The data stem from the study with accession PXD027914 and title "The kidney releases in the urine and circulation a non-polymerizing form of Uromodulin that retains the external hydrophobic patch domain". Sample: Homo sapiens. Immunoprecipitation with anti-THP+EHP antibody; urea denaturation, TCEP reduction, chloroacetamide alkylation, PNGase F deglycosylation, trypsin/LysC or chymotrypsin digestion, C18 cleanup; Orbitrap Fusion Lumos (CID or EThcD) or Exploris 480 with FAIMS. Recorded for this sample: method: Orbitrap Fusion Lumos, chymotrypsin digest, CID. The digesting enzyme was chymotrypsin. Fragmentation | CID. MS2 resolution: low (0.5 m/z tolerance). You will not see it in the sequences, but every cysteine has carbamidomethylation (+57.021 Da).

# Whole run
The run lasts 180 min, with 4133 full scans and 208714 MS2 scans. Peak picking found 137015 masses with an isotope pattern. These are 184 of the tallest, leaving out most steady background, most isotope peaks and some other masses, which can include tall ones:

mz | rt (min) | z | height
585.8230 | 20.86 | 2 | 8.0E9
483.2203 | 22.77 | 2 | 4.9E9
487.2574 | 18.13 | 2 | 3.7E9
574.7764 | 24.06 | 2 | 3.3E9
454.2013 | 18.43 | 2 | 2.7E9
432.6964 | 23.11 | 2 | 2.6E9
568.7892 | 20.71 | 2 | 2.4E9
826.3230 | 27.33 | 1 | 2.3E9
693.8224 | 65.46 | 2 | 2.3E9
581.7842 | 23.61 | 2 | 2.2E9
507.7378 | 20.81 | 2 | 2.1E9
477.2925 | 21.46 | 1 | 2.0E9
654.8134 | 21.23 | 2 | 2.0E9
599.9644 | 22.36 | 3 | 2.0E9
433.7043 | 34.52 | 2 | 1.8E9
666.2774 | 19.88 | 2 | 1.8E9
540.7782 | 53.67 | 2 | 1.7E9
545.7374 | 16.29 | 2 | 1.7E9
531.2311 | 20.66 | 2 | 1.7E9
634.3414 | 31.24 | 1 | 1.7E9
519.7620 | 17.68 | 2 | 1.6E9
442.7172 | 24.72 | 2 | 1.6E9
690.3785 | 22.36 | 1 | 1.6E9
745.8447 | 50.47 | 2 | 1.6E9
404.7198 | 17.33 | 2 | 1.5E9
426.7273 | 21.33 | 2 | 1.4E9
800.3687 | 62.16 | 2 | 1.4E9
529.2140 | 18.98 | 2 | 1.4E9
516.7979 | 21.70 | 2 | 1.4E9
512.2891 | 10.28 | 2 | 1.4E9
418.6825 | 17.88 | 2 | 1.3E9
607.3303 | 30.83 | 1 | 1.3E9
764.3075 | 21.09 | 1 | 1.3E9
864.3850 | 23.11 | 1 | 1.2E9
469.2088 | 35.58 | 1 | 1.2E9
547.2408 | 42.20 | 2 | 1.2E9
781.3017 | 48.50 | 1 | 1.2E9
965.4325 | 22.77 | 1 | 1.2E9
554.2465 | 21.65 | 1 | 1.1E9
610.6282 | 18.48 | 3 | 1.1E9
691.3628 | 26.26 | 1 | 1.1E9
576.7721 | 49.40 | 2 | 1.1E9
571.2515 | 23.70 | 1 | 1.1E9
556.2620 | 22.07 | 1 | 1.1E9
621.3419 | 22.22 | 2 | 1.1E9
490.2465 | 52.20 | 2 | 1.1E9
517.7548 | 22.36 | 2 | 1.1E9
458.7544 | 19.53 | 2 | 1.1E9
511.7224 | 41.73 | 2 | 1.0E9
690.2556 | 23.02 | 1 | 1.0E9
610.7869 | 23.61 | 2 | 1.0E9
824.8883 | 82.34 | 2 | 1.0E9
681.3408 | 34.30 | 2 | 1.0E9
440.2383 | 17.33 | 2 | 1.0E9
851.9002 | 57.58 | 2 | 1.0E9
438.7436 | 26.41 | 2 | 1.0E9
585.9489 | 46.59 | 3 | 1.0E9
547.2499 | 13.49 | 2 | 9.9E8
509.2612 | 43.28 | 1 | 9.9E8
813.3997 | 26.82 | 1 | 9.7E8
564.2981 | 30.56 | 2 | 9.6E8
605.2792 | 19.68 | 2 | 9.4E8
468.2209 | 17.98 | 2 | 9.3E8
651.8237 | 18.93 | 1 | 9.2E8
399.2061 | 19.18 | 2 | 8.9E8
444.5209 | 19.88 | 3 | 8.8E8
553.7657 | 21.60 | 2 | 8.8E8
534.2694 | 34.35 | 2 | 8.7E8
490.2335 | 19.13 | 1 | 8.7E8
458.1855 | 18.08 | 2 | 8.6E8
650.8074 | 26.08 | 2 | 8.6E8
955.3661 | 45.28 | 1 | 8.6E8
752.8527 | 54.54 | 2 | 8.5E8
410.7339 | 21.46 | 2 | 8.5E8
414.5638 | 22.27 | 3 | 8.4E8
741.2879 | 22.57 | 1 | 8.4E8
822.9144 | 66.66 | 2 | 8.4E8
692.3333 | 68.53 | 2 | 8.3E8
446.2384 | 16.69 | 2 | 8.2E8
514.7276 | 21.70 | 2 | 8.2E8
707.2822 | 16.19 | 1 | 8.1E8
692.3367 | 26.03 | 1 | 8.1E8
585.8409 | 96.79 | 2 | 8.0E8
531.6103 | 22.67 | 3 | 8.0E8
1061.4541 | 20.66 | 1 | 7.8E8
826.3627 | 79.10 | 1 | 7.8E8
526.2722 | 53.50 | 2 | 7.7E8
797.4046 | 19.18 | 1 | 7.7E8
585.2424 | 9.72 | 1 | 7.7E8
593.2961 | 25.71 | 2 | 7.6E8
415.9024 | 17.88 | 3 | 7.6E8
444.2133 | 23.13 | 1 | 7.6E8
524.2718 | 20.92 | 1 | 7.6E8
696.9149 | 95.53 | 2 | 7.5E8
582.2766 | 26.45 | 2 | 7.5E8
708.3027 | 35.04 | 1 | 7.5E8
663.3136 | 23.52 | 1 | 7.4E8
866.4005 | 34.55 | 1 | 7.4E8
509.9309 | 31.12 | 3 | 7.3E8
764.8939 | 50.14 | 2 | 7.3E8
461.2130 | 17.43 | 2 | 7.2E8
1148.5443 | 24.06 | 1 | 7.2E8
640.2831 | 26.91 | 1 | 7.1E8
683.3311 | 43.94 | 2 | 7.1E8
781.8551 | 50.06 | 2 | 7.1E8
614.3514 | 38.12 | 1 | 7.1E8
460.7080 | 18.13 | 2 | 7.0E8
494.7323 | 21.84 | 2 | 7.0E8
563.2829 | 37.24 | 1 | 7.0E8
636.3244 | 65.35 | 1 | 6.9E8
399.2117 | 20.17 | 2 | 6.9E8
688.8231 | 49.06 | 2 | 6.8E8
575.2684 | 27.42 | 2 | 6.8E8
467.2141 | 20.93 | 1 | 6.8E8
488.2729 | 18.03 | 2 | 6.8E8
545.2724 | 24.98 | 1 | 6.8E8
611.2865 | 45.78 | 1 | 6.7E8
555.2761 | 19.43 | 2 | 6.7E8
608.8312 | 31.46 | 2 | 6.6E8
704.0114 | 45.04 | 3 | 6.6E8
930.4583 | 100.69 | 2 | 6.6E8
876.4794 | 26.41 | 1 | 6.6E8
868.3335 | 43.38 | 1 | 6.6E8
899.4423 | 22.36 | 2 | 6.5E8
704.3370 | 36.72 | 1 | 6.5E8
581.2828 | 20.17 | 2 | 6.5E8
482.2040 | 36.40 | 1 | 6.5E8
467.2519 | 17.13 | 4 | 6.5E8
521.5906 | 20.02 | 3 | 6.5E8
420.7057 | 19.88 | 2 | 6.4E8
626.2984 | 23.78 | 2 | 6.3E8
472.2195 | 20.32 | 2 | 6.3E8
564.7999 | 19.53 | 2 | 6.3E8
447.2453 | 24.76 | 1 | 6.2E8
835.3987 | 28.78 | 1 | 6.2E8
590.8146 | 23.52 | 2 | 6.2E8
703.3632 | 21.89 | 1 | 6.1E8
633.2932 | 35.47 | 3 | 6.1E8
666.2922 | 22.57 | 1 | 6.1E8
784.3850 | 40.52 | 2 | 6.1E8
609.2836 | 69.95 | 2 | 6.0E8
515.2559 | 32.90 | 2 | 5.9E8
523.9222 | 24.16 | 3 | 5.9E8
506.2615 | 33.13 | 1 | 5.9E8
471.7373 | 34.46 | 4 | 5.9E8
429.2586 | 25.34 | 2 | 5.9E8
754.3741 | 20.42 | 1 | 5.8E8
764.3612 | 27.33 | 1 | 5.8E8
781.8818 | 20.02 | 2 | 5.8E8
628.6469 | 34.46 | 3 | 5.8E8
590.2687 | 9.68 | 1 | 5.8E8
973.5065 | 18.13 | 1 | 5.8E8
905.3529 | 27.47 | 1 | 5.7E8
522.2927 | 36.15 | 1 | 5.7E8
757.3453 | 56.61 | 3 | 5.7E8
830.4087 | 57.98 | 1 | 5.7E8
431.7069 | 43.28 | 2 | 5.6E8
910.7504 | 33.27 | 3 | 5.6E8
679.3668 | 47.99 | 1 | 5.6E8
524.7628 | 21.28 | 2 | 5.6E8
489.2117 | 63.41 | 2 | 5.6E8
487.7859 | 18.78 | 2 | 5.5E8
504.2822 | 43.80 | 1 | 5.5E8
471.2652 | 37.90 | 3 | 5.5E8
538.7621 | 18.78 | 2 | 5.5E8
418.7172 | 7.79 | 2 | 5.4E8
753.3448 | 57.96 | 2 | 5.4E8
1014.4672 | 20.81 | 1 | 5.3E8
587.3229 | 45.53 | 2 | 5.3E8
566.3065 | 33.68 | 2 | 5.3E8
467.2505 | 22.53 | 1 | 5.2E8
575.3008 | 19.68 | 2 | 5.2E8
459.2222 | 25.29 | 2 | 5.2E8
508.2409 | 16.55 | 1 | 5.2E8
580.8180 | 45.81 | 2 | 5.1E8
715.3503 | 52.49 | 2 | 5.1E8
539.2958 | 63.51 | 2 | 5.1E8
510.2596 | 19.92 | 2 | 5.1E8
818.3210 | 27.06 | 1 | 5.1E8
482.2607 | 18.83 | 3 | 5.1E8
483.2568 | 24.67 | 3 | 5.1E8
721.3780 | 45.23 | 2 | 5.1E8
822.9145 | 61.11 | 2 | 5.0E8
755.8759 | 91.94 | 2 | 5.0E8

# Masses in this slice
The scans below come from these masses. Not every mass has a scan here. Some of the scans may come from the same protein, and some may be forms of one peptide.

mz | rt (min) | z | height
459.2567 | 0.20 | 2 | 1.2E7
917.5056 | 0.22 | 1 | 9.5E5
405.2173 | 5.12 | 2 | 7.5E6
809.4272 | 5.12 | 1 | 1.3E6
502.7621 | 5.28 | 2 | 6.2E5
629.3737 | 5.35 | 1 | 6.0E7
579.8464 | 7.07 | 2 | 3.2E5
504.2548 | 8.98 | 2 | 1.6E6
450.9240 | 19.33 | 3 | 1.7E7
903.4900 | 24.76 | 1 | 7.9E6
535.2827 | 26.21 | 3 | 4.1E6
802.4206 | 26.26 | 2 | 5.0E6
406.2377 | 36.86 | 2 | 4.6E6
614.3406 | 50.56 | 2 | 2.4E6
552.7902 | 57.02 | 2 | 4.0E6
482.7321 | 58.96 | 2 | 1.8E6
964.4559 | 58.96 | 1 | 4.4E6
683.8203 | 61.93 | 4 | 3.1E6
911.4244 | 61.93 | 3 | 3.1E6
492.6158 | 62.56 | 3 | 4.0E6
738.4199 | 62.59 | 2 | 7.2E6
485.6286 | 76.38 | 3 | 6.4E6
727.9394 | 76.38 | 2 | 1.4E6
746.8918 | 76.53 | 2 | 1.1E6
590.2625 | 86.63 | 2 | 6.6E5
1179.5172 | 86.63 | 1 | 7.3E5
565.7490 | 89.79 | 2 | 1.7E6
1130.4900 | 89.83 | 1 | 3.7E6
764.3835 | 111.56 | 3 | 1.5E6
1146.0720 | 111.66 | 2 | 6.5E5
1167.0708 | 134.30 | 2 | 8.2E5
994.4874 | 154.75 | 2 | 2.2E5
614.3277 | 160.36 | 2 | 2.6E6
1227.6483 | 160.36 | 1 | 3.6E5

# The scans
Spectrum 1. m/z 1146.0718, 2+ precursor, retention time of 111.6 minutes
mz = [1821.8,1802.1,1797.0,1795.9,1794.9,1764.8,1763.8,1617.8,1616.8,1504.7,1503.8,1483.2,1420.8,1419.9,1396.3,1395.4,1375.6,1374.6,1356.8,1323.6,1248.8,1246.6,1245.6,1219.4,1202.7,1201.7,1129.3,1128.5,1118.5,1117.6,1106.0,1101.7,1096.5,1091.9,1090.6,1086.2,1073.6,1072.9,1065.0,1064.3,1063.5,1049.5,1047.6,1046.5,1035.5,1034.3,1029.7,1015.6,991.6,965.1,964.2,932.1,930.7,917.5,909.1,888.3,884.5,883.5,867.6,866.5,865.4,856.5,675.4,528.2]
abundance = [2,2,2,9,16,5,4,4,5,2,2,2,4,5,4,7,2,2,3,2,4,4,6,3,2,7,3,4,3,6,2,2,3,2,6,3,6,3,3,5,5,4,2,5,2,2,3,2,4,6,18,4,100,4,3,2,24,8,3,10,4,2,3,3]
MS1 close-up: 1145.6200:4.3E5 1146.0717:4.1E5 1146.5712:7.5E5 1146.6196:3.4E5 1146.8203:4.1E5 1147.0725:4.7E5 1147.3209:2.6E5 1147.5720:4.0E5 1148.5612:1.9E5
Assigned peaks: y5 at 528.2, y6 +F at 675.4, y8 +EI at 917.5, b10 at 1117.6, b12 +KE at 1374.6, b13 +E at 1503.8, b14 +I at 1616.8, b15 +F at 1763.8, b10 isotope at 1118.5, b13 isotope at 1504.7, b14 isotope at 1617.8, b15 isotope at 1764.8
First choice: SNVTDEMRIAKEEIFGPVQQ (0.90)
From: Aldehyde dehydrogenase 1A1 (ALDH1A1, P00352)

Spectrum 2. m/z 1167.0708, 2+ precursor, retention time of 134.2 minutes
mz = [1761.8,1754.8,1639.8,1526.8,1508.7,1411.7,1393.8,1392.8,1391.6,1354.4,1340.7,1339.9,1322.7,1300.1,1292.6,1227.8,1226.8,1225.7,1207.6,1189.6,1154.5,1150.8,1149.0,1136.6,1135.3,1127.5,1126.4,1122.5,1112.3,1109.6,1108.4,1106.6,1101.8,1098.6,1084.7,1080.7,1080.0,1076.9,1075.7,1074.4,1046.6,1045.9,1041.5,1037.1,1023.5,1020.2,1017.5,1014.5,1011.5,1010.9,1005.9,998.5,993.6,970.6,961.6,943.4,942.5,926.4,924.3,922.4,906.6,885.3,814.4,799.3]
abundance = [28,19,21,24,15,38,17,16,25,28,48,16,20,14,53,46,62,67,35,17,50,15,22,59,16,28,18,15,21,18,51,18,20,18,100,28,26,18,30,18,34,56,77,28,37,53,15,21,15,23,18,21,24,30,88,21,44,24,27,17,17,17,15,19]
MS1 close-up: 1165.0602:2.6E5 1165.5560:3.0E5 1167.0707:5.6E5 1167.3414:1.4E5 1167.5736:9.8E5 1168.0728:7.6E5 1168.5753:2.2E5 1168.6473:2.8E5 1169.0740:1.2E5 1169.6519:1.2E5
Assigned peaks: y8 at 922.4, y9 +A at 993.6, y10 +D at 1108.4, y12 +LA at 1292.6, y13 +V at 1391.6, y16 +PCI at 1761.8, y19++ +GKS at 1017.5, y20++ +G at 1045.9, b9 at 942.5, b10 +V at 1041.5, b11 +L at 1154.5, b12 +A at 1225.7, b13 +D at 1340.7, b14 +A at 1411.7, b15 +D at 1526.8, b16 +L at 1639.8, b17 +D at 1754.8, b19++ +NA at 970.6, b20++ +V at 1020.2, b21++ +E at 1084.7, b10-H2O at 1023.5, b11-H2O at 1136.6, b13-H2O at 1322.7, b14-H2O at 1393.8, b15-H2O at 1508.7, b9 isotope at 943.4, y10 isotope at 1109.6, b12 isotope at 1226.8, y13 isotope at 1392.8
First choice: ELGGKSPCIVLADADLDNAVEF (0.99)
From: Aldehyde dehydrogenase 1A1 (ALDH1A1, P00352)

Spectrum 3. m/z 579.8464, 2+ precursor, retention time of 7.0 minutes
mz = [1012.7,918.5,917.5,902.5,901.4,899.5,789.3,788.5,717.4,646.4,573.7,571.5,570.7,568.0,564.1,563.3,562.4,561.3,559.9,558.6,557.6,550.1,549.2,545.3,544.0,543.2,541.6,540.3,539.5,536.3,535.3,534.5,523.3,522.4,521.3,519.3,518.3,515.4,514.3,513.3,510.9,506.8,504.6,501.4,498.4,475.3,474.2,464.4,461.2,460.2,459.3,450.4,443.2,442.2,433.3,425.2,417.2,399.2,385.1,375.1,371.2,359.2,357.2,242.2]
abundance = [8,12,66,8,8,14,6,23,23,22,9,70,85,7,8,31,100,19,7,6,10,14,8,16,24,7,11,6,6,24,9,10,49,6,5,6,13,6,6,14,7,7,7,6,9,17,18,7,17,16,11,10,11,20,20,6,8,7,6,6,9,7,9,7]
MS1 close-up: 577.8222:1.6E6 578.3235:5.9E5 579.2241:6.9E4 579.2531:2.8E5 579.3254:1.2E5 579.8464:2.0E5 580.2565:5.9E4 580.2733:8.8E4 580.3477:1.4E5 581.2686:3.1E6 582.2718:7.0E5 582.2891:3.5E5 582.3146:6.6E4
Assigned peaks: y4 at 461.2, y6 +GK at 646.4, y7 +A at 717.4, y7++ at 359.2, y8 +A at 788.5, y9 +E at 917.5, y9++ at 459.3, y10++ +K at 523.3, b3 +IKE at 371.2, b4 +A at 442.2, b5 +A at 513.3, b9 at 899.5, b10 +L at 1012.7, y3-NH3 at 357.2, b4-NH3 at 425.2, b9++ or y9-H2O++ at 450.4, parent-H2O++ at 570.7, b5 isotope at 514.3, y8 isotope at 789.3, y9 isotope at 918.5
First choice: IKEAAGKSNLK (0.99)
From: Aldehyde dehydrogenase 1A1 (ALDH1A1, P00352)

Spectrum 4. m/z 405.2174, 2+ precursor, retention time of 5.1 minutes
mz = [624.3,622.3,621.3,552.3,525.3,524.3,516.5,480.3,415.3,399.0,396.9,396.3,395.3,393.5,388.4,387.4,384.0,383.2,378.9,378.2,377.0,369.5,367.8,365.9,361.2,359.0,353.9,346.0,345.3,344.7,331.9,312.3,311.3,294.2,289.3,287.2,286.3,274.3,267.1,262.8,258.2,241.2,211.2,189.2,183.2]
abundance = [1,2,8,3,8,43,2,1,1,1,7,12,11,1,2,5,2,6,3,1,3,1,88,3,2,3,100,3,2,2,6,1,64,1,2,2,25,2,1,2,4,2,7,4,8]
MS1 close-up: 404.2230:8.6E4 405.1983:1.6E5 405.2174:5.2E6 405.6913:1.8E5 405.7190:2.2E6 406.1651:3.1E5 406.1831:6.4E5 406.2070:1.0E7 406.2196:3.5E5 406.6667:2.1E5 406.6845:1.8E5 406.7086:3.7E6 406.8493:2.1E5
Assigned peaks: y2 +IG at 189.2, y3 +P at 286.3, y5 +HE at 552.3, b2 +TR at 258.2, b3 +H at 395.3, b4 +E at 524.3, b5 +P at 621.3, b5++ at 311.3, b6++ +I at 367.8, parent-H2O++ at 396.3, b4 isotope at 525.3, b5 isotope at 622.3
First choice: TRHEPIG (0.99)
From: Aldehyde dehydrogenase 1A1 (ALDH1A1, P00352) (or a close relative)

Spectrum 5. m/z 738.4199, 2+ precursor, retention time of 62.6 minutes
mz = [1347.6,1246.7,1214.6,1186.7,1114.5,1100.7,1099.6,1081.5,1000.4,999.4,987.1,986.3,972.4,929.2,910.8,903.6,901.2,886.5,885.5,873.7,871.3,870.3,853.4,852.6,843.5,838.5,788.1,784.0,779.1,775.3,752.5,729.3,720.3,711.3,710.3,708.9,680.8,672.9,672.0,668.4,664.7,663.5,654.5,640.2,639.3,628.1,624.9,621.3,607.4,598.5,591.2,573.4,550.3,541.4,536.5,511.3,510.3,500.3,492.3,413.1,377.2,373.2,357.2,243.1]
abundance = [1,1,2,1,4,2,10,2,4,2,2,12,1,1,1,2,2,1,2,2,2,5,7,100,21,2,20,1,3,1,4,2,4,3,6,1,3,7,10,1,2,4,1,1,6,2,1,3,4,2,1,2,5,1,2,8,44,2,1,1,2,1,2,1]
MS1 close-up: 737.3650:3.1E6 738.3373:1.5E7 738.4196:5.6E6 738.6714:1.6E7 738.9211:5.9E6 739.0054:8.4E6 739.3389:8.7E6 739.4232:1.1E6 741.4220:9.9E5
Assigned peaks: y4 at 377.2, y10++ at 510.3, b9 at 986.3, b10 +I at 1099.6, b10++ at 550.3, y11-NH3 at 1114.5, b10 isotope at 1100.7
First choice: TKDIDKAITISSAL (0.99)
From: Aldehyde dehydrogenase 1A1 (ALDH1A1, P00352)

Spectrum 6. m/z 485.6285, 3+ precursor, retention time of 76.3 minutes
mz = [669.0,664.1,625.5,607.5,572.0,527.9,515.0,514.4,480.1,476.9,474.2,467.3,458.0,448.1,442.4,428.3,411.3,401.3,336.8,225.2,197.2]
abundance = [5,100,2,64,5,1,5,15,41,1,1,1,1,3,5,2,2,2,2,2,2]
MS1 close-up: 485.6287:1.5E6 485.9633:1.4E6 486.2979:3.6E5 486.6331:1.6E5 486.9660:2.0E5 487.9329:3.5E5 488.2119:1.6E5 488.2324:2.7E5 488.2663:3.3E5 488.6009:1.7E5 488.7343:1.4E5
Assigned peaks: y5++ at 336.8, y8++ +LIE at 514.4, y9++ +D at 572.0, y10++ +A at 607.5, y11++ +L at 664.1, b4 at 428.3, b4-NH3 at 411.3
First choice: KLADLIERDRLL (0.99)
From: Aldehyde dehydrogenase 1A1 (ALDH1A1, P00352)

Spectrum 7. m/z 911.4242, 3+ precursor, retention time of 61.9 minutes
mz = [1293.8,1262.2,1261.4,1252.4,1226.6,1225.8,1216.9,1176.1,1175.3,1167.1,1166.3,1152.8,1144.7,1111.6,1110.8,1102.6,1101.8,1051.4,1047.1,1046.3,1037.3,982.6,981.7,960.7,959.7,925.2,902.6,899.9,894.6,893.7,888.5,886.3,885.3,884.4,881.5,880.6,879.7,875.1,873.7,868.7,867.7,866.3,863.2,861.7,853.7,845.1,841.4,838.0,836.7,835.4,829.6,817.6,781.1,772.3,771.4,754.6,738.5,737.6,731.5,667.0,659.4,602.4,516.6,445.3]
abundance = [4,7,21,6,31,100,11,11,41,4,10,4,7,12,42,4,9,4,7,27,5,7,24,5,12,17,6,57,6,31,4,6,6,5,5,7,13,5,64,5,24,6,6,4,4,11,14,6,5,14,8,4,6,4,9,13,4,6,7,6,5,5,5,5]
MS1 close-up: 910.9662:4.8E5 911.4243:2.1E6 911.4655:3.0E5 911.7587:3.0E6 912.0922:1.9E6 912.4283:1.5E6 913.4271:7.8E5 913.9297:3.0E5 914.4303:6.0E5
Assigned peaks: y4 at 445.3, y6 +VD at 659.4, y12++ at 667.0, y13++ +E at 731.5, y14++ +V at 781.1, y15++ +Q at 845.1, y16++ +C at 925.2, y17++ +L at 981.7, y18++ +E at 1046.3, y19++ +E at 1110.8, y20++ +E at 1175.3, y21++ +T at 1225.8, y22++ +A at 1261.4, y22+++ at 841.4, y23+++ +P at 873.7, b7 at 771.4, b8 +L at 884.4, b23++ at 1293.8, y19-H2O++ at 1101.8, y20-H2O++ at 1166.3, b8-H2O at 866.3, b7 isotope at 772.3
First choice: NPATEEELCQVEEGDKEDVDKAVK (0.99)
From: Aldehyde dehydrogenase 1A1 (ALDH1A1, P00352)

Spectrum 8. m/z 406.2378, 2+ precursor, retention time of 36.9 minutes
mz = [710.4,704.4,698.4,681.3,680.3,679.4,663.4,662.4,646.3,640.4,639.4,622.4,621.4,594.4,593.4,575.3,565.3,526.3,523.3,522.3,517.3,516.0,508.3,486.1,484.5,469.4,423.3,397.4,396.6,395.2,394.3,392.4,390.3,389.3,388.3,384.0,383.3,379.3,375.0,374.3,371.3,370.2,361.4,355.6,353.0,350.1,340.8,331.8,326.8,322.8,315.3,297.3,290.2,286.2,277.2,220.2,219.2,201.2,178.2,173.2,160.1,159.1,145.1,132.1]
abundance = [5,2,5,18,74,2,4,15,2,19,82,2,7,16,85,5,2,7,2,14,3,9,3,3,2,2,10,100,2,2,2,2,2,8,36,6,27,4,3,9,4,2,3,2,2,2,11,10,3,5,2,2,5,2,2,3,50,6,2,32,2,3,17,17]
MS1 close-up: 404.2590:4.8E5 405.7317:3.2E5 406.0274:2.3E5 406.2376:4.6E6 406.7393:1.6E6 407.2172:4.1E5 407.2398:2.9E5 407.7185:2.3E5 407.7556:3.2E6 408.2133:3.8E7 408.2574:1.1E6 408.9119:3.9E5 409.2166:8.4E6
Assigned peaks: y1 +L at 132.1, y2 +S at 219.2, y3 +A at 290.2, y4 +V at 389.3, y5 +H at 526.3, y6 +L at 639.4, y7 +A at 710.4, b2 +TA at 173.2, b3 +L at 286.2, b4 +H at 423.3, b5 +V at 522.3, b6 +A at 593.4, b7 +S at 680.3, b7++ at 340.8, y2-H2O at 201.2, y4-H2O at 371.3, y5-H2O at 508.3, y6-H2O at 621.4, b6-H2O at 575.3, b7-H2O at 662.4, a2 at 145.1, a6 at 565.3, parent-H2O++ at 397.4, y4 isotope at 390.3, b5 isotope at 523.3, b6 isotope at 594.4, y6-H2O isotope at 622.4, y6 isotope at 640.4, b7-H2O isotope at 663.4, b7 isotope at 681.3
First choice: TALHVASL (0.99)
From: Aldehyde dehydrogenase 1A1 (ALDH1A1, P00352)

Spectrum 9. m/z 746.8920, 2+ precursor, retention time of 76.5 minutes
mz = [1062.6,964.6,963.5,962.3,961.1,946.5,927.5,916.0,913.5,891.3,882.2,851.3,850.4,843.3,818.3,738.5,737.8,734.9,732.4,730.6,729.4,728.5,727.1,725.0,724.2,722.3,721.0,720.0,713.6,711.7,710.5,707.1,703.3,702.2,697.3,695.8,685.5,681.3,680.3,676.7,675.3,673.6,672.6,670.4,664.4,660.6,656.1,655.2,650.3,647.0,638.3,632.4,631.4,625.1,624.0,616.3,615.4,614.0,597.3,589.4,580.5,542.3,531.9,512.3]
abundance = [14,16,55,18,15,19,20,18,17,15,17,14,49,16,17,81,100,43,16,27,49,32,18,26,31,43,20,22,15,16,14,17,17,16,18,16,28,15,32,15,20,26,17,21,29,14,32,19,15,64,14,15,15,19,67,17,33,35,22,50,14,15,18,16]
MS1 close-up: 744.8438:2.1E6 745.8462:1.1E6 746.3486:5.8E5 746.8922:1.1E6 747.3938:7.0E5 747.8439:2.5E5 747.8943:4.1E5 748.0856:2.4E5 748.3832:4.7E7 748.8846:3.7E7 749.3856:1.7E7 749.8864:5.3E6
Assigned peaks: y6 at 722.3, y7 +K at 850.4, y8 +I at 963.5, y9 +V at 1062.6, y10++ +D at 589.4, y11++ +D at 647.0, b8 at 927.5, b11++ +ANN at 614.0, b5-H2O at 512.3, parent-H2O++ at 737.8, y7 isotope at 851.3, y8 isotope at 964.6
First choice: SLDDVIKRANNTF (0.99)
From: Aldehyde dehydrogenase 1A1 (ALDH1A1, P00352)

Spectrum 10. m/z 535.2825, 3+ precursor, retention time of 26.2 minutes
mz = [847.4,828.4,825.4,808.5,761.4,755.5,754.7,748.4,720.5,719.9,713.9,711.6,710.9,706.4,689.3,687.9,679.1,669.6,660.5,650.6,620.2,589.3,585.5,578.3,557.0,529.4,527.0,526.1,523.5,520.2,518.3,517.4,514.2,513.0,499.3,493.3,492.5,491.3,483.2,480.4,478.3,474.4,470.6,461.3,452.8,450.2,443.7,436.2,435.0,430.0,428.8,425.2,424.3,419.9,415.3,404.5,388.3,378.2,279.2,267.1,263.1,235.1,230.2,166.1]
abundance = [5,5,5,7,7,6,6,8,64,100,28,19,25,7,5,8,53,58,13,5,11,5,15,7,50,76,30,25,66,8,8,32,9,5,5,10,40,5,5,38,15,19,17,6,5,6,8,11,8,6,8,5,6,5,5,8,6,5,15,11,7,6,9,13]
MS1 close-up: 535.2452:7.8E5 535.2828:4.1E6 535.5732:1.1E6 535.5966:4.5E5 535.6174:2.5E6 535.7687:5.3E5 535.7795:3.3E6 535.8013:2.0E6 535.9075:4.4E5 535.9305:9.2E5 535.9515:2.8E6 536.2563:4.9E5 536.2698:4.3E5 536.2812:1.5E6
Assigned peaks: y1 +F at 166.1, y2 +T at 267.1, y7 at 620.2, y8 +K at 748.4, y14++ at 687.9, b2 +TK at 230.2, b8++ at 428.8, b11++ +KGA at 557.0, b12++ +G at 585.5, b14++ +PA at 669.6, b15++ +T at 719.9, b15+++ at 480.4, b14-H2O++ at 660.5, b15-H2O++ at 710.9, y5 or b9++ at 492.5, parent-H2O+++ at 529.4
First choice: TKPVEAETKGAGPATF (0.99)

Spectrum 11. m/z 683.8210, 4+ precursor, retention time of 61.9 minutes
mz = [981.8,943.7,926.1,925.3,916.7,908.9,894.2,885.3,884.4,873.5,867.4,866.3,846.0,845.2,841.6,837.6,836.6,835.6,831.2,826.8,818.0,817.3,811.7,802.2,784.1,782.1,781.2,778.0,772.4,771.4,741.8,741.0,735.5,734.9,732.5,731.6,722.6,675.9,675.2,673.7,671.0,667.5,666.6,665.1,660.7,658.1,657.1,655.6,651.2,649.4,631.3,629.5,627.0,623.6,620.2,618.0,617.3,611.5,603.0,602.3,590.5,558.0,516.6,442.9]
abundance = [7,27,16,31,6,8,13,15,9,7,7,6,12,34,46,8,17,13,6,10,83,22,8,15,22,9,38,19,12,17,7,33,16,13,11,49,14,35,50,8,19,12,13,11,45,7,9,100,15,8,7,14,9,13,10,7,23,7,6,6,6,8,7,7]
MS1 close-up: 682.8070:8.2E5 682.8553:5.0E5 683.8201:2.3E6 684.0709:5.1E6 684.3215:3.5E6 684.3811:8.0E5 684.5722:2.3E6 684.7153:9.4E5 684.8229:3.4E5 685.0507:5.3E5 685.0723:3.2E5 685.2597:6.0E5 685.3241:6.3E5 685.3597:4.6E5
Same neutral mass as scan 7, at another charge and at about the same time. The peaks in common include scan 7's b7, b8, y13++, y14++, y15++ and y16++.
Assigned peaks: y11++ at 602.3, y13++ +EE at 731.6, y14++ +V at 781.2, y15++ +Q at 845.2, y16++ +C at 925.3, y19+++ +EEL at 741.0, b7 at 771.4, b8 +L at 884.4, b8-H2O at 866.3, b8-NH3 at 867.4
First choice: NPATEEELCQVEEGDKEDVDKAVK (0.99)
From: Aldehyde dehydrogenase 1A1 (ALDH1A1, P00352)

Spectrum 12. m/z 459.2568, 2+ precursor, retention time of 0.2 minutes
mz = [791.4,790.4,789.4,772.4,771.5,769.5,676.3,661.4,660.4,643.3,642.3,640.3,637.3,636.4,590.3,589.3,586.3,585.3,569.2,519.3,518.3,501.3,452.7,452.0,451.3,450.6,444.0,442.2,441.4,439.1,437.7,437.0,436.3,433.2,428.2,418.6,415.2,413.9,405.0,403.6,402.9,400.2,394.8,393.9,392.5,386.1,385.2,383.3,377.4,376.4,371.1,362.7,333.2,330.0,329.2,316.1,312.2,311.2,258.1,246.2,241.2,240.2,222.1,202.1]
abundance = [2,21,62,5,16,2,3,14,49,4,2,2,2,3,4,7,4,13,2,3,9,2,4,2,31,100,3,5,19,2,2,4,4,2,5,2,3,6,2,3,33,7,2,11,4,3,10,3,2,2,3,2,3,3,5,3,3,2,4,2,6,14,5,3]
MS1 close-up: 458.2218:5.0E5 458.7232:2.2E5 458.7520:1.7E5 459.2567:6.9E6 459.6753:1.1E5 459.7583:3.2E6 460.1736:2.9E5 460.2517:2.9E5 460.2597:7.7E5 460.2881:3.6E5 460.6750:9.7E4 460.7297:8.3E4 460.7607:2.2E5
Assigned peaks: y2 +NL at 246.2, y3 +S at 333.2, y5 +GK at 518.3, y6 +A at 589.3, y7 +A at 660.4, y8 +E at 789.4, b2 +KE at 258.1, b3 +A at 329.2, b4 +A at 400.2, b6 +GK at 585.3, b8++ +SN at 393.9, y3-NH3 at 316.1, y7-H2O at 642.3, y7-NH3 at 643.3, y8-H2O at 771.5, b2-H2O at 240.2, b3-H2O at 311.2, b3-NH3 at 312.2, b4-NH3 at 383.3, b8-NH3 at 769.5, parent-H2O++ at 450.6, y5 isotope at 519.3, b6 isotope at 586.3, y6 isotope at 590.3, y7 isotope at 661.4, y8 isotope at 790.4
First choice: KEAAGKSNL (0.99)
From: Aldehyde dehydrogenase 1A1 (ALDH1A1, P00352)

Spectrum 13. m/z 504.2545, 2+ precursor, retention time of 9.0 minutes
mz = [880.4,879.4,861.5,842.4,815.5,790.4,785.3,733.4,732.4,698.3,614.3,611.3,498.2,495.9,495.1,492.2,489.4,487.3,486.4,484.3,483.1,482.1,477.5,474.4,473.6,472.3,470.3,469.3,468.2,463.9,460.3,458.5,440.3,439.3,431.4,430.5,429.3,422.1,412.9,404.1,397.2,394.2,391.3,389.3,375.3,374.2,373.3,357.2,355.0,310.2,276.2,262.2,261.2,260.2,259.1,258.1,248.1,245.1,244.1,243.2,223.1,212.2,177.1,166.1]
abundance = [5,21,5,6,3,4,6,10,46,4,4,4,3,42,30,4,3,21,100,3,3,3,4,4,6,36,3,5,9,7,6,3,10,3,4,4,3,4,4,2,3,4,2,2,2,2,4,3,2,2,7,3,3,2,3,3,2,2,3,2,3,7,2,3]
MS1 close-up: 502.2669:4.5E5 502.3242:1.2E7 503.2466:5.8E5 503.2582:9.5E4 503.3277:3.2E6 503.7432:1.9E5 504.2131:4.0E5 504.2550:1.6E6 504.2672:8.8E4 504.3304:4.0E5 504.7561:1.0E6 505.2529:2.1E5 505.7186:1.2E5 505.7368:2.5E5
Assigned peaks: none
First choice: no confident match

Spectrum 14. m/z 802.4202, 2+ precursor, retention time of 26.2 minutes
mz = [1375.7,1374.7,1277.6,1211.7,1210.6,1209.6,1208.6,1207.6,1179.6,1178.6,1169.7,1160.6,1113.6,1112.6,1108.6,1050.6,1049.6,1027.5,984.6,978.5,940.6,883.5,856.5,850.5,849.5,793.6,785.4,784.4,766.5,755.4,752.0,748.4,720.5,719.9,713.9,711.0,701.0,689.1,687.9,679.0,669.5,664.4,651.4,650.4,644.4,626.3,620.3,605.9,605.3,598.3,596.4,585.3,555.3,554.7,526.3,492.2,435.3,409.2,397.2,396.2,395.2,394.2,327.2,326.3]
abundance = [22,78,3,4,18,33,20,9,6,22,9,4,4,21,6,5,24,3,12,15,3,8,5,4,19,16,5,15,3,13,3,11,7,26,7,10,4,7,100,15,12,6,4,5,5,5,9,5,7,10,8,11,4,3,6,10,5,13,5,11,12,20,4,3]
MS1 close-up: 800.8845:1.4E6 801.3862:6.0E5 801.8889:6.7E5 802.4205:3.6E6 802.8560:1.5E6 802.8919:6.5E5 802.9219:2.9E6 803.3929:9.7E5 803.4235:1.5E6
Same neutral mass as scan 10, at another charge and at about the same time. Shared peaks include that scan's b14++, b15++, y7, y8 and y14++.
Assigned peaks: y4 at 435.3, y5 +G at 492.2, y7 +GA at 620.3, y8 +K at 748.4, y9 +T at 849.5, y10 +E at 978.5, y11 +A at 1049.6, y12 +E at 1178.6, y13 +V at 1277.6, y14 +P at 1374.7, y14++ at 687.9, y15++ +K at 752.0, b3 +TKP at 327.2, b5 +VE at 555.3, b6 +A at 626.3, b7 +E at 755.4, b8 +T at 856.5, b9 +K at 984.6, b11 +GA at 1112.6, b12 +G at 1169.7, b14++ +PA at 669.5, b15++ +T at 719.9, y12-H2O at 1160.6, y14-H2O++ at 679.0, b4-NH3 at 409.2, a6 at 598.3, parent-H2O++ at 793.6, y9 isotope at 850.5, y11 isotope at 1050.6, b11 isotope at 1113.6, y12 isotope at 1179.6, y14 isotope at 1375.7
First choice: TKPVEAETKGAGPATF (0.99)

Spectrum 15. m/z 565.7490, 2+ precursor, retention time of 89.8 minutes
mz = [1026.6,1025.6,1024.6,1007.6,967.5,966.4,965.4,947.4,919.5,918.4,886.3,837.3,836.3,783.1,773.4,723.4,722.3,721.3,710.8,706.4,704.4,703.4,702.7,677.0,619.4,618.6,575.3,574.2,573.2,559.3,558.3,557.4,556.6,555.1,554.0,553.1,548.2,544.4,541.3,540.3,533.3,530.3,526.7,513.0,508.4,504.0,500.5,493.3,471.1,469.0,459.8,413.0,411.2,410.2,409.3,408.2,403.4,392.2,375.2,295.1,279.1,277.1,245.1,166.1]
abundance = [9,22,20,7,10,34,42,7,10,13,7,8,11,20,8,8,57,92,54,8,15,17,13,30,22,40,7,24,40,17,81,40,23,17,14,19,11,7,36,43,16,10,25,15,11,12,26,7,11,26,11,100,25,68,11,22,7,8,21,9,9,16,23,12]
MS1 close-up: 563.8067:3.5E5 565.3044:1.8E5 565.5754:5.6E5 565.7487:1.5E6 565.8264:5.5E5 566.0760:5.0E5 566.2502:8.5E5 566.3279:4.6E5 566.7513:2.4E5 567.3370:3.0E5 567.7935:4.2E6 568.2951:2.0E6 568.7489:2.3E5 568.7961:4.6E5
Assigned peaks: y1 +F at 166.1, y2 +E at 295.1, y3 +D at 410.2, y4 +Y at 573.2, y6 +SI at 773.4, b5 at 558.3, b6 +Y at 721.3, b7 +D at 836.3, b8 +E at 965.4, y2-H2O at 277.1, y3-H2O at 392.2, b5-H2O at 540.3, b8-H2O at 947.4, a5 at 530.3, y3 isotope at 411.2, b5 isotope at 559.3
First choice: VEESIYDEF (0.99)
From: Aldehyde dehydrogenase 1A1 (ALDH1A1, P00352)

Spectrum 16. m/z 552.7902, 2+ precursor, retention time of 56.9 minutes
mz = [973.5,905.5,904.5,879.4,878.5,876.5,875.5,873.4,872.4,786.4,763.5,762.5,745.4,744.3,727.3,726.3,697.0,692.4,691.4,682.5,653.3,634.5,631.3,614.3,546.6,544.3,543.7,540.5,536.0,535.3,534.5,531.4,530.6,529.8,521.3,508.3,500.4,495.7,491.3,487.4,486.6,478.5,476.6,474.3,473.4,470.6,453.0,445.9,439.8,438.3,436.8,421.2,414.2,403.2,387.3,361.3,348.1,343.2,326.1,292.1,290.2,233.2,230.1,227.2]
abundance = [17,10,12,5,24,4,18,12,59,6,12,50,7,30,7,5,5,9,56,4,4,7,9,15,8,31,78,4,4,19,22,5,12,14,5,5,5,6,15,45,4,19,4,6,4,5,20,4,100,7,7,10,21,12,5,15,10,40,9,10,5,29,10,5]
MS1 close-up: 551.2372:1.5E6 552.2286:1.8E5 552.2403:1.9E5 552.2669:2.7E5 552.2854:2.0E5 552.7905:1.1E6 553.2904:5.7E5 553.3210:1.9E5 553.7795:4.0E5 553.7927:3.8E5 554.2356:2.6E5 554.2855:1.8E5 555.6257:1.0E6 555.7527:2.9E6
Assigned peaks: y2 +TL at 233.2, y3 +K at 361.3, y4 +I at 474.3, y5 +C at 634.5, y6 +G at 691.4, y7 +A at 762.5, y8 +L at 875.5, y8++ at 438.3, b2 +ND at 230.1, b3 +L at 343.2, b4 +A at 414.2, b6 +GC at 631.3, b7 +I at 744.3, b8 +K at 872.4, b9 +T at 973.5, b9++ at 487.4, b3-NH3 at 326.1, b6-NH3 at 614.3, b7-H2O at 726.3, b7-NH3 at 727.3, parent-H2O++ at 543.7, y6 isotope at 692.4, y7 isotope at 763.5, b8 isotope at 873.4, y8 isotope at 876.5
First choice: NDLAGCIKTL (0.99)
From: Aldehyde dehydrogenase 1A1 (ALDH1A1, P00352)

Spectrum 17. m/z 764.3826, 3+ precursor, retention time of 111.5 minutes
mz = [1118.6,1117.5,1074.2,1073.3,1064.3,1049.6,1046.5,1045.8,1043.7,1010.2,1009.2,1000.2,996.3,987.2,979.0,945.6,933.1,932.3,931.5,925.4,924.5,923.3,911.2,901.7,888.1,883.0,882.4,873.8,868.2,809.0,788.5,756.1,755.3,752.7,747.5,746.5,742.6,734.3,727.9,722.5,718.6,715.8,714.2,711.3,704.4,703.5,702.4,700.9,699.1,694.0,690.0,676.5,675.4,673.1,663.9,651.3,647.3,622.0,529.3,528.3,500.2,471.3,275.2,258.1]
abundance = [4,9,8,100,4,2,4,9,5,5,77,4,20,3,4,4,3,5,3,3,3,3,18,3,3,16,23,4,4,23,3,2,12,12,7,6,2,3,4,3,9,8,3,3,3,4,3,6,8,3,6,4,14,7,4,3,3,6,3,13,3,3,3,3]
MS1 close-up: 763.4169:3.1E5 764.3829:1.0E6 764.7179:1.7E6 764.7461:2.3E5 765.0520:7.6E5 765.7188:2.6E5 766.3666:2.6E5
The same neutral mass as scan 1, in a different charge state and at about the same time. Shared peaks include that scan's b10, y5 and y6.
Assigned peaks: y2 +QQ at 275.2, y4 +PV at 471.3, y5 +G at 528.3, y6 +F at 675.4, y7 +I at 788.5, y15++ at 888.1, y16++ +D at 945.6, y17++ +T at 996.3, y18++ +V at 1045.8, b10 at 1117.5, b13++ +KEE at 752.7, b14++ +I at 809.0, b15++ +F at 882.4, b16++ +G at 911.2, b18++ +PV at 1009.2, b19++ +Q at 1073.3, b19+++ at 715.8, y2-NH3 at 258.1, y5 isotope at 529.3, y6 isotope at 676.5, b10 isotope at 1118.6
First choice: SNVTDEMRIAKEEIFGPVQQ (0.99)
From: Aldehyde dehydrogenase 1A1 (ALDH1A1, P00352)

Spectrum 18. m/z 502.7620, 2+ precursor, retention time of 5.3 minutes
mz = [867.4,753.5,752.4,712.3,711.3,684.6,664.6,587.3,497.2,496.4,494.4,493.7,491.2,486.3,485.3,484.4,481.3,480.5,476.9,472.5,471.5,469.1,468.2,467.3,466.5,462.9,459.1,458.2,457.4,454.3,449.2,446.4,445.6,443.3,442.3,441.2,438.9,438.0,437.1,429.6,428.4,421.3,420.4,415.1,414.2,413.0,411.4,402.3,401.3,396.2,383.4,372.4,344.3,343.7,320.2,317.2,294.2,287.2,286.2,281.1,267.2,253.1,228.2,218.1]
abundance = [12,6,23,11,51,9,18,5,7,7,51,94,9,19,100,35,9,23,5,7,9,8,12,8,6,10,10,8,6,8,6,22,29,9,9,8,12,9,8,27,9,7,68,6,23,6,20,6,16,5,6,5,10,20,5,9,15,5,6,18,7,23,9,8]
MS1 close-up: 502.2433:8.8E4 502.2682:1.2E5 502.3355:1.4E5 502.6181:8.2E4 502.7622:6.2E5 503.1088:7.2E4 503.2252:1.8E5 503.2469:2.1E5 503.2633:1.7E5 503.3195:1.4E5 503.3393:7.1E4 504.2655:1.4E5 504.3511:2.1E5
Assigned peaks: y2 +KF at 294.2, y7 at 752.4, y8 +D at 867.4, b2 +HD at 253.1, b7 at 711.3, b8++ +K at 420.4, parent-H2O++ at 493.7, b7 isotope at 712.3, y7 isotope at 753.5
First choice: HDSVSGKKF (0.95)
From: Aldehyde dehydrogenase 1A1 (ALDH1A1, P00352)

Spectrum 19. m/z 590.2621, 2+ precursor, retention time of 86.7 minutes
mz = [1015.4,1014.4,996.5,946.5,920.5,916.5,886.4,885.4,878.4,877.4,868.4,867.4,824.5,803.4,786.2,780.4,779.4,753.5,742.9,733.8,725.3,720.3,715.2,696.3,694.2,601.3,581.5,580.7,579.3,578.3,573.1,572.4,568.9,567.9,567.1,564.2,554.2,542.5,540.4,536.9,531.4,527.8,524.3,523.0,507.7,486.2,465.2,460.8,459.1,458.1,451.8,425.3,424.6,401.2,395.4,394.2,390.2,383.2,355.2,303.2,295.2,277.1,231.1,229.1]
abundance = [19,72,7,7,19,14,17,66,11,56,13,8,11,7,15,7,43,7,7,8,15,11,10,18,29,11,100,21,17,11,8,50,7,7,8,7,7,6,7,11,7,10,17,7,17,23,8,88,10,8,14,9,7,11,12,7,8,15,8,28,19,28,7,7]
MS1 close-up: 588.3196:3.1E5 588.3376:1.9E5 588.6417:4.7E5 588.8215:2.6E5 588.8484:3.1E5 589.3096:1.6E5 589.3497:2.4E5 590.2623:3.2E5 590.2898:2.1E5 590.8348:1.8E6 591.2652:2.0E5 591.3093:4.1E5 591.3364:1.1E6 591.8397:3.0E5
Assigned peaks: y2 +EF at 295.2, y3 +V at 394.2, y4 +A at 465.2, y5 +N at 579.3, y6 +D at 694.2, b5 at 486.2, b6 +D at 601.3, b7 +N at 715.2, b8 +A at 786.2, b9 +V at 885.4, b10 +E at 1014.4, y2-H2O at 277.1, b4-H2O at 355.2, b9-H2O at 867.4, b9-NH3 at 868.4, b10-H2O at 996.5, parent-H2O++ at 581.5, b9 isotope at 886.4, b10 isotope at 1015.4
First choice: ADADLDNAVEF (0.99)
From: Aldehyde dehydrogenase 1A1 (ALDH1A1, P00352)

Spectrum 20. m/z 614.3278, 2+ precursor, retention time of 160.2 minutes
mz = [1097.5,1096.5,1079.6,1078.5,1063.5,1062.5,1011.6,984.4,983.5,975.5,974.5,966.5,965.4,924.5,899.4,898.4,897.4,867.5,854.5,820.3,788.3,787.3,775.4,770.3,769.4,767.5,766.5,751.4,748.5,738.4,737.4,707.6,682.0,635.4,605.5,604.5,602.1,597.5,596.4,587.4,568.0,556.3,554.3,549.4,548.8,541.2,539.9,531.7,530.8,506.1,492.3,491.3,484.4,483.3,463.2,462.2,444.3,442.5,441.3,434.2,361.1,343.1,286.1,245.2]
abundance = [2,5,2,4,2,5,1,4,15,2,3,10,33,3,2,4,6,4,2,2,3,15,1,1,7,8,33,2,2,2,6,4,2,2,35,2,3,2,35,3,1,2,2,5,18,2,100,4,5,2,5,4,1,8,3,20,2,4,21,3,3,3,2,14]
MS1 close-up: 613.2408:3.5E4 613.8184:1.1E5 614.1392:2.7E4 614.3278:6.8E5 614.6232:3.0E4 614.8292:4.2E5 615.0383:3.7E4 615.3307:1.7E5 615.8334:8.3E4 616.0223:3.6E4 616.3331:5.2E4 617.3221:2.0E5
Assigned peaks: y2 +LL at 245.2, y4 +PV at 441.3, y7 +PDL at 766.5, y8 +T at 867.5, y9 +G at 924.5, b4 at 361.1, b5 +T at 462.2, b8 +PDL at 787.3, b10 +PV at 983.5, b11 +L at 1096.5, y7-H2O at 748.5, b3-H2O at 286.1, b4-H2O at 343.1, b5-H2O at 444.3, b8-H2O at 769.4, b10-H2O at 965.4, b11-H2O at 1078.5, a5 at 434.2, parent-H2O++ at 605.5, y4 isotope at 442.5, b5 isotope at 463.2, y7 isotope at 767.5, b8 isotope at 788.3, b10-H2O isotope at 966.5, b10 isotope at 984.4, b11 isotope at 1097.5
First choice: [Acetyl]-SSSGTPDLPVLL (0.99)
From: Aldehyde dehydrogenase 1A1 (ALDH1A1, P00352)

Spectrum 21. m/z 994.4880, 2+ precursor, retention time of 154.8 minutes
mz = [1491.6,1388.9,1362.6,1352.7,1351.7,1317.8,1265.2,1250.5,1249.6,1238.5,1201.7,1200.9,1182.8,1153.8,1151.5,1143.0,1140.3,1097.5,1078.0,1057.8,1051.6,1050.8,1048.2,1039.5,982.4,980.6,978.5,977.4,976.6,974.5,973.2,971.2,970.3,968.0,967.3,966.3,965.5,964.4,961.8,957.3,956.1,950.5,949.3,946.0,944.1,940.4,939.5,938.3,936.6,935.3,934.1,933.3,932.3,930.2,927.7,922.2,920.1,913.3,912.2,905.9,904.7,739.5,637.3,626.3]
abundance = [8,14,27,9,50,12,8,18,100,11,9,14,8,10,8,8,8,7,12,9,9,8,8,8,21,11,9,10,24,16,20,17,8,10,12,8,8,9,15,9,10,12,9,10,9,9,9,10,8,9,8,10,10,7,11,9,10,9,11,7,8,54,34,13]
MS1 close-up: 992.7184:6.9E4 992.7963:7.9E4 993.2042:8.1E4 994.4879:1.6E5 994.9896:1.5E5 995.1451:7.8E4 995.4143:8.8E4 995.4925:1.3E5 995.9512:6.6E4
Assigned peaks: y5 at 637.3, y8 +ESL at 966.3, y11 +PAD at 1249.6, y12 +L at 1362.6, y13 +E at 1491.6, b6 at 626.3, b7 +L at 739.5, b11 at 1151.5, b12 +S at 1238.5, b13 +L at 1351.7, y11 isotope at 1250.5, b13 isotope at 1352.7
First choice: GLQVVELPADESLPDCVF (0.90)
From: N(G),N(G)-dimethylarginine dimethylaminohydrolase 1 (DDAH1, O94760)

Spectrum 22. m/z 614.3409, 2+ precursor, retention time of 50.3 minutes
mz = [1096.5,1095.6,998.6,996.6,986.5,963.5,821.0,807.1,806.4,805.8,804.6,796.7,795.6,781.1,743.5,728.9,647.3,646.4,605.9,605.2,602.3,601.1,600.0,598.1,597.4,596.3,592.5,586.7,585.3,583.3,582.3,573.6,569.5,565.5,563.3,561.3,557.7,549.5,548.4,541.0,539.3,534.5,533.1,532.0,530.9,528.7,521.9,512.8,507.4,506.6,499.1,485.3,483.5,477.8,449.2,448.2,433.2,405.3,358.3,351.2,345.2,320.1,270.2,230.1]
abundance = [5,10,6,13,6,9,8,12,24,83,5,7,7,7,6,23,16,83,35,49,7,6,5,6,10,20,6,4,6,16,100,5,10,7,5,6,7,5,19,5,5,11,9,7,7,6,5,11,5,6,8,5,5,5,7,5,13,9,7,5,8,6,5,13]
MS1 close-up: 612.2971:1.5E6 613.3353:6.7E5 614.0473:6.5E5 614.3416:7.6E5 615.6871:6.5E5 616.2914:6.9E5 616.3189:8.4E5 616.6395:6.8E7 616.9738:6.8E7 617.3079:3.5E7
Assigned peaks: y5 at 485.3, y6 +P at 582.3, y10 at 986.5, b6 at 646.4, b7 +P at 743.5, b10 +PGV at 996.6, b11 +V at 1095.6, b11++ at 548.4, parent-H2O++ at 605.2, y6 isotope at 583.3, b6 isotope at 647.3
First choice: IKEAGFPPGVVN (0.99)
From: Aldehyde dehydrogenase 1A1 (ALDH1A1, P00352) (or a close relative)

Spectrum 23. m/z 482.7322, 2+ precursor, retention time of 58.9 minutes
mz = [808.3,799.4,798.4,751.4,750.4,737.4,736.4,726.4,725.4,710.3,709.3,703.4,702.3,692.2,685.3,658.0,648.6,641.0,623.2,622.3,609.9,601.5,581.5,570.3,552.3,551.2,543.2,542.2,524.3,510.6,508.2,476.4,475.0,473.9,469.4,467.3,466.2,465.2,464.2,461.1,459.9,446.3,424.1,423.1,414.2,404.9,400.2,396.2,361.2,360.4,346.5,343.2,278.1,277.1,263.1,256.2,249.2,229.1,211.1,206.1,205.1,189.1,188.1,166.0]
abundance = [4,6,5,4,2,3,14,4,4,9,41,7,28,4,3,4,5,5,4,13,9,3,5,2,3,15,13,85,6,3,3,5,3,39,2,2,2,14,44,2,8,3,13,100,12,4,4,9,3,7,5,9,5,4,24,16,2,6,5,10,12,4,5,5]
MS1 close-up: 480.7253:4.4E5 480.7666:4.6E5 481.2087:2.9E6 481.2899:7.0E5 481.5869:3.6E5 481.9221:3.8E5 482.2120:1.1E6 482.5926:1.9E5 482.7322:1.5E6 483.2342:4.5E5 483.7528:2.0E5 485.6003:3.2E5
Assigned peaks: y1 +F at 166.0, y2 +P at 263.1, y3 +C at 423.1, y4 +Q at 551.2, y5 +A at 622.3, y6 +S at 709.3, y7 +V at 808.3, b3 +GVV at 256.2, b4 +S at 343.2, b5 +A at 414.2, b6 +Q at 542.2, b7 +C at 702.3, b8 +P at 799.4, y6-NH3 at 692.2, b5-H2O at 396.2, b6-H2O at 524.3, b7-NH3 at 685.3, parent-H2O++ at 473.9, y3 isotope at 424.1, b6 isotope at 543.2, y4 isotope at 552.3, y5 isotope at 623.2, b7 isotope at 703.4, y6 isotope at 710.3
First choice: GVVSAQCPF (0.99)
From: Aldehyde dehydrogenase 1A1 (ALDH1A1, P00352)

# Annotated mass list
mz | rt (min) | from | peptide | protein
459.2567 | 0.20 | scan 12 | KEAAGKSNL | ALDH1A1
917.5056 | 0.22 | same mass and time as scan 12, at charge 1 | KEAAGKSNL | ALDH1A1
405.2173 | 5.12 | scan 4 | TRHEPIG | ALDH1A1 (or a close relative)
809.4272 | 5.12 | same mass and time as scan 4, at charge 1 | TRHEPIG | ALDH1A1 (or a close relative)
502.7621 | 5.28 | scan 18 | HDSVSGKKF | ALDH1A1
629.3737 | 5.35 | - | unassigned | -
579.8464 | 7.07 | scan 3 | IKEAAGKSNLK | ALDH1A1
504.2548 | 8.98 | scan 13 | unassigned | -
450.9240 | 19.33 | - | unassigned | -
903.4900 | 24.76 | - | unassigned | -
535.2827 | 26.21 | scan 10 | TKPVEAETKGAGPATF | -
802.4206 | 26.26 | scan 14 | TKPVEAETKGAGPATF | -
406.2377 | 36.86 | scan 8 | TALHVASL | ALDH1A1
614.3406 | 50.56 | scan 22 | IKEAGFPPGVVN | ALDH1A1 (or a close relative)
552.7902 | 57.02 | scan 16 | NDLAGCIKTL | ALDH1A1
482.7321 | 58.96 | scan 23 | GVVSAQCPF | ALDH1A1
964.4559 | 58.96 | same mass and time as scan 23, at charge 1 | GVVSAQCPF | ALDH1A1
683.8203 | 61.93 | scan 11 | NPATEEELCQVEEGDKEDVDKAVK | ALDH1A1
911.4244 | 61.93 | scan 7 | NPATEEELCQVEEGDKEDVDKAVK | ALDH1A1
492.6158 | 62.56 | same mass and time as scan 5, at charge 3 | TKDIDKAITISSAL | ALDH1A1
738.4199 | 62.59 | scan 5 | TKDIDKAITISSAL | ALDH1A1
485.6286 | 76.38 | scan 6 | KLADLIERDRLL | ALDH1A1
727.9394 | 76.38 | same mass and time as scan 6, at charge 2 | KLADLIERDRLL | ALDH1A1
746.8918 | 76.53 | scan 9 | SLDDVIKRANNTF | ALDH1A1
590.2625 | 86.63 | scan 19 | ADADLDNAVEF | ALDH1A1
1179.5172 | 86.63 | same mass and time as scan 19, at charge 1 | ADADLDNAVEF | ALDH1A1
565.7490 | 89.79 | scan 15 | VEESIYDEF | ALDH1A1
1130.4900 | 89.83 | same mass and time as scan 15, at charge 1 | VEESIYDEF | ALDH1A1
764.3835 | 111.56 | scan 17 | SNVTDEMRIAKEEIFGPVQQ | ALDH1A1
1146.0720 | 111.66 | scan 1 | SNVTDEMRIAKEEIFGPVQQ | ALDH1A1
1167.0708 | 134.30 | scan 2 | ELGGKSPCIVLADADLDNAVEF | ALDH1A1
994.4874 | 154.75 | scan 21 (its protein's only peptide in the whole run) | GLQVVELPADESLPDCVF | DDAH1 (rests on one peptide)
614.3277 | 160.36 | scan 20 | [Acetyl]-SSSGTPDLPVLL | ALDH1A1
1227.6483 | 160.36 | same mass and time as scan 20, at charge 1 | [Acetyl]-SSSGTPDLPVLL | ALDH1A1

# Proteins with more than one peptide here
- Scans 1, 2, 3, 4, 5, 6, 7, 8, 9, 11, 12, 15, 16, 17, 18, 19, 20, 22 and 23: 17 peptides of Aldehyde dehydrogenase 1A1 (ALDH1A1, P00352). These scans cover residues 2-13, 30-38, 42-65, 91-102, 121-130, 155-161, 201-220, 254-264, 269-290, 311-319, 388-407, 413-425, 434-447 and 458-466 of its 501 residues. 2 of the peptides could also come from a close relative.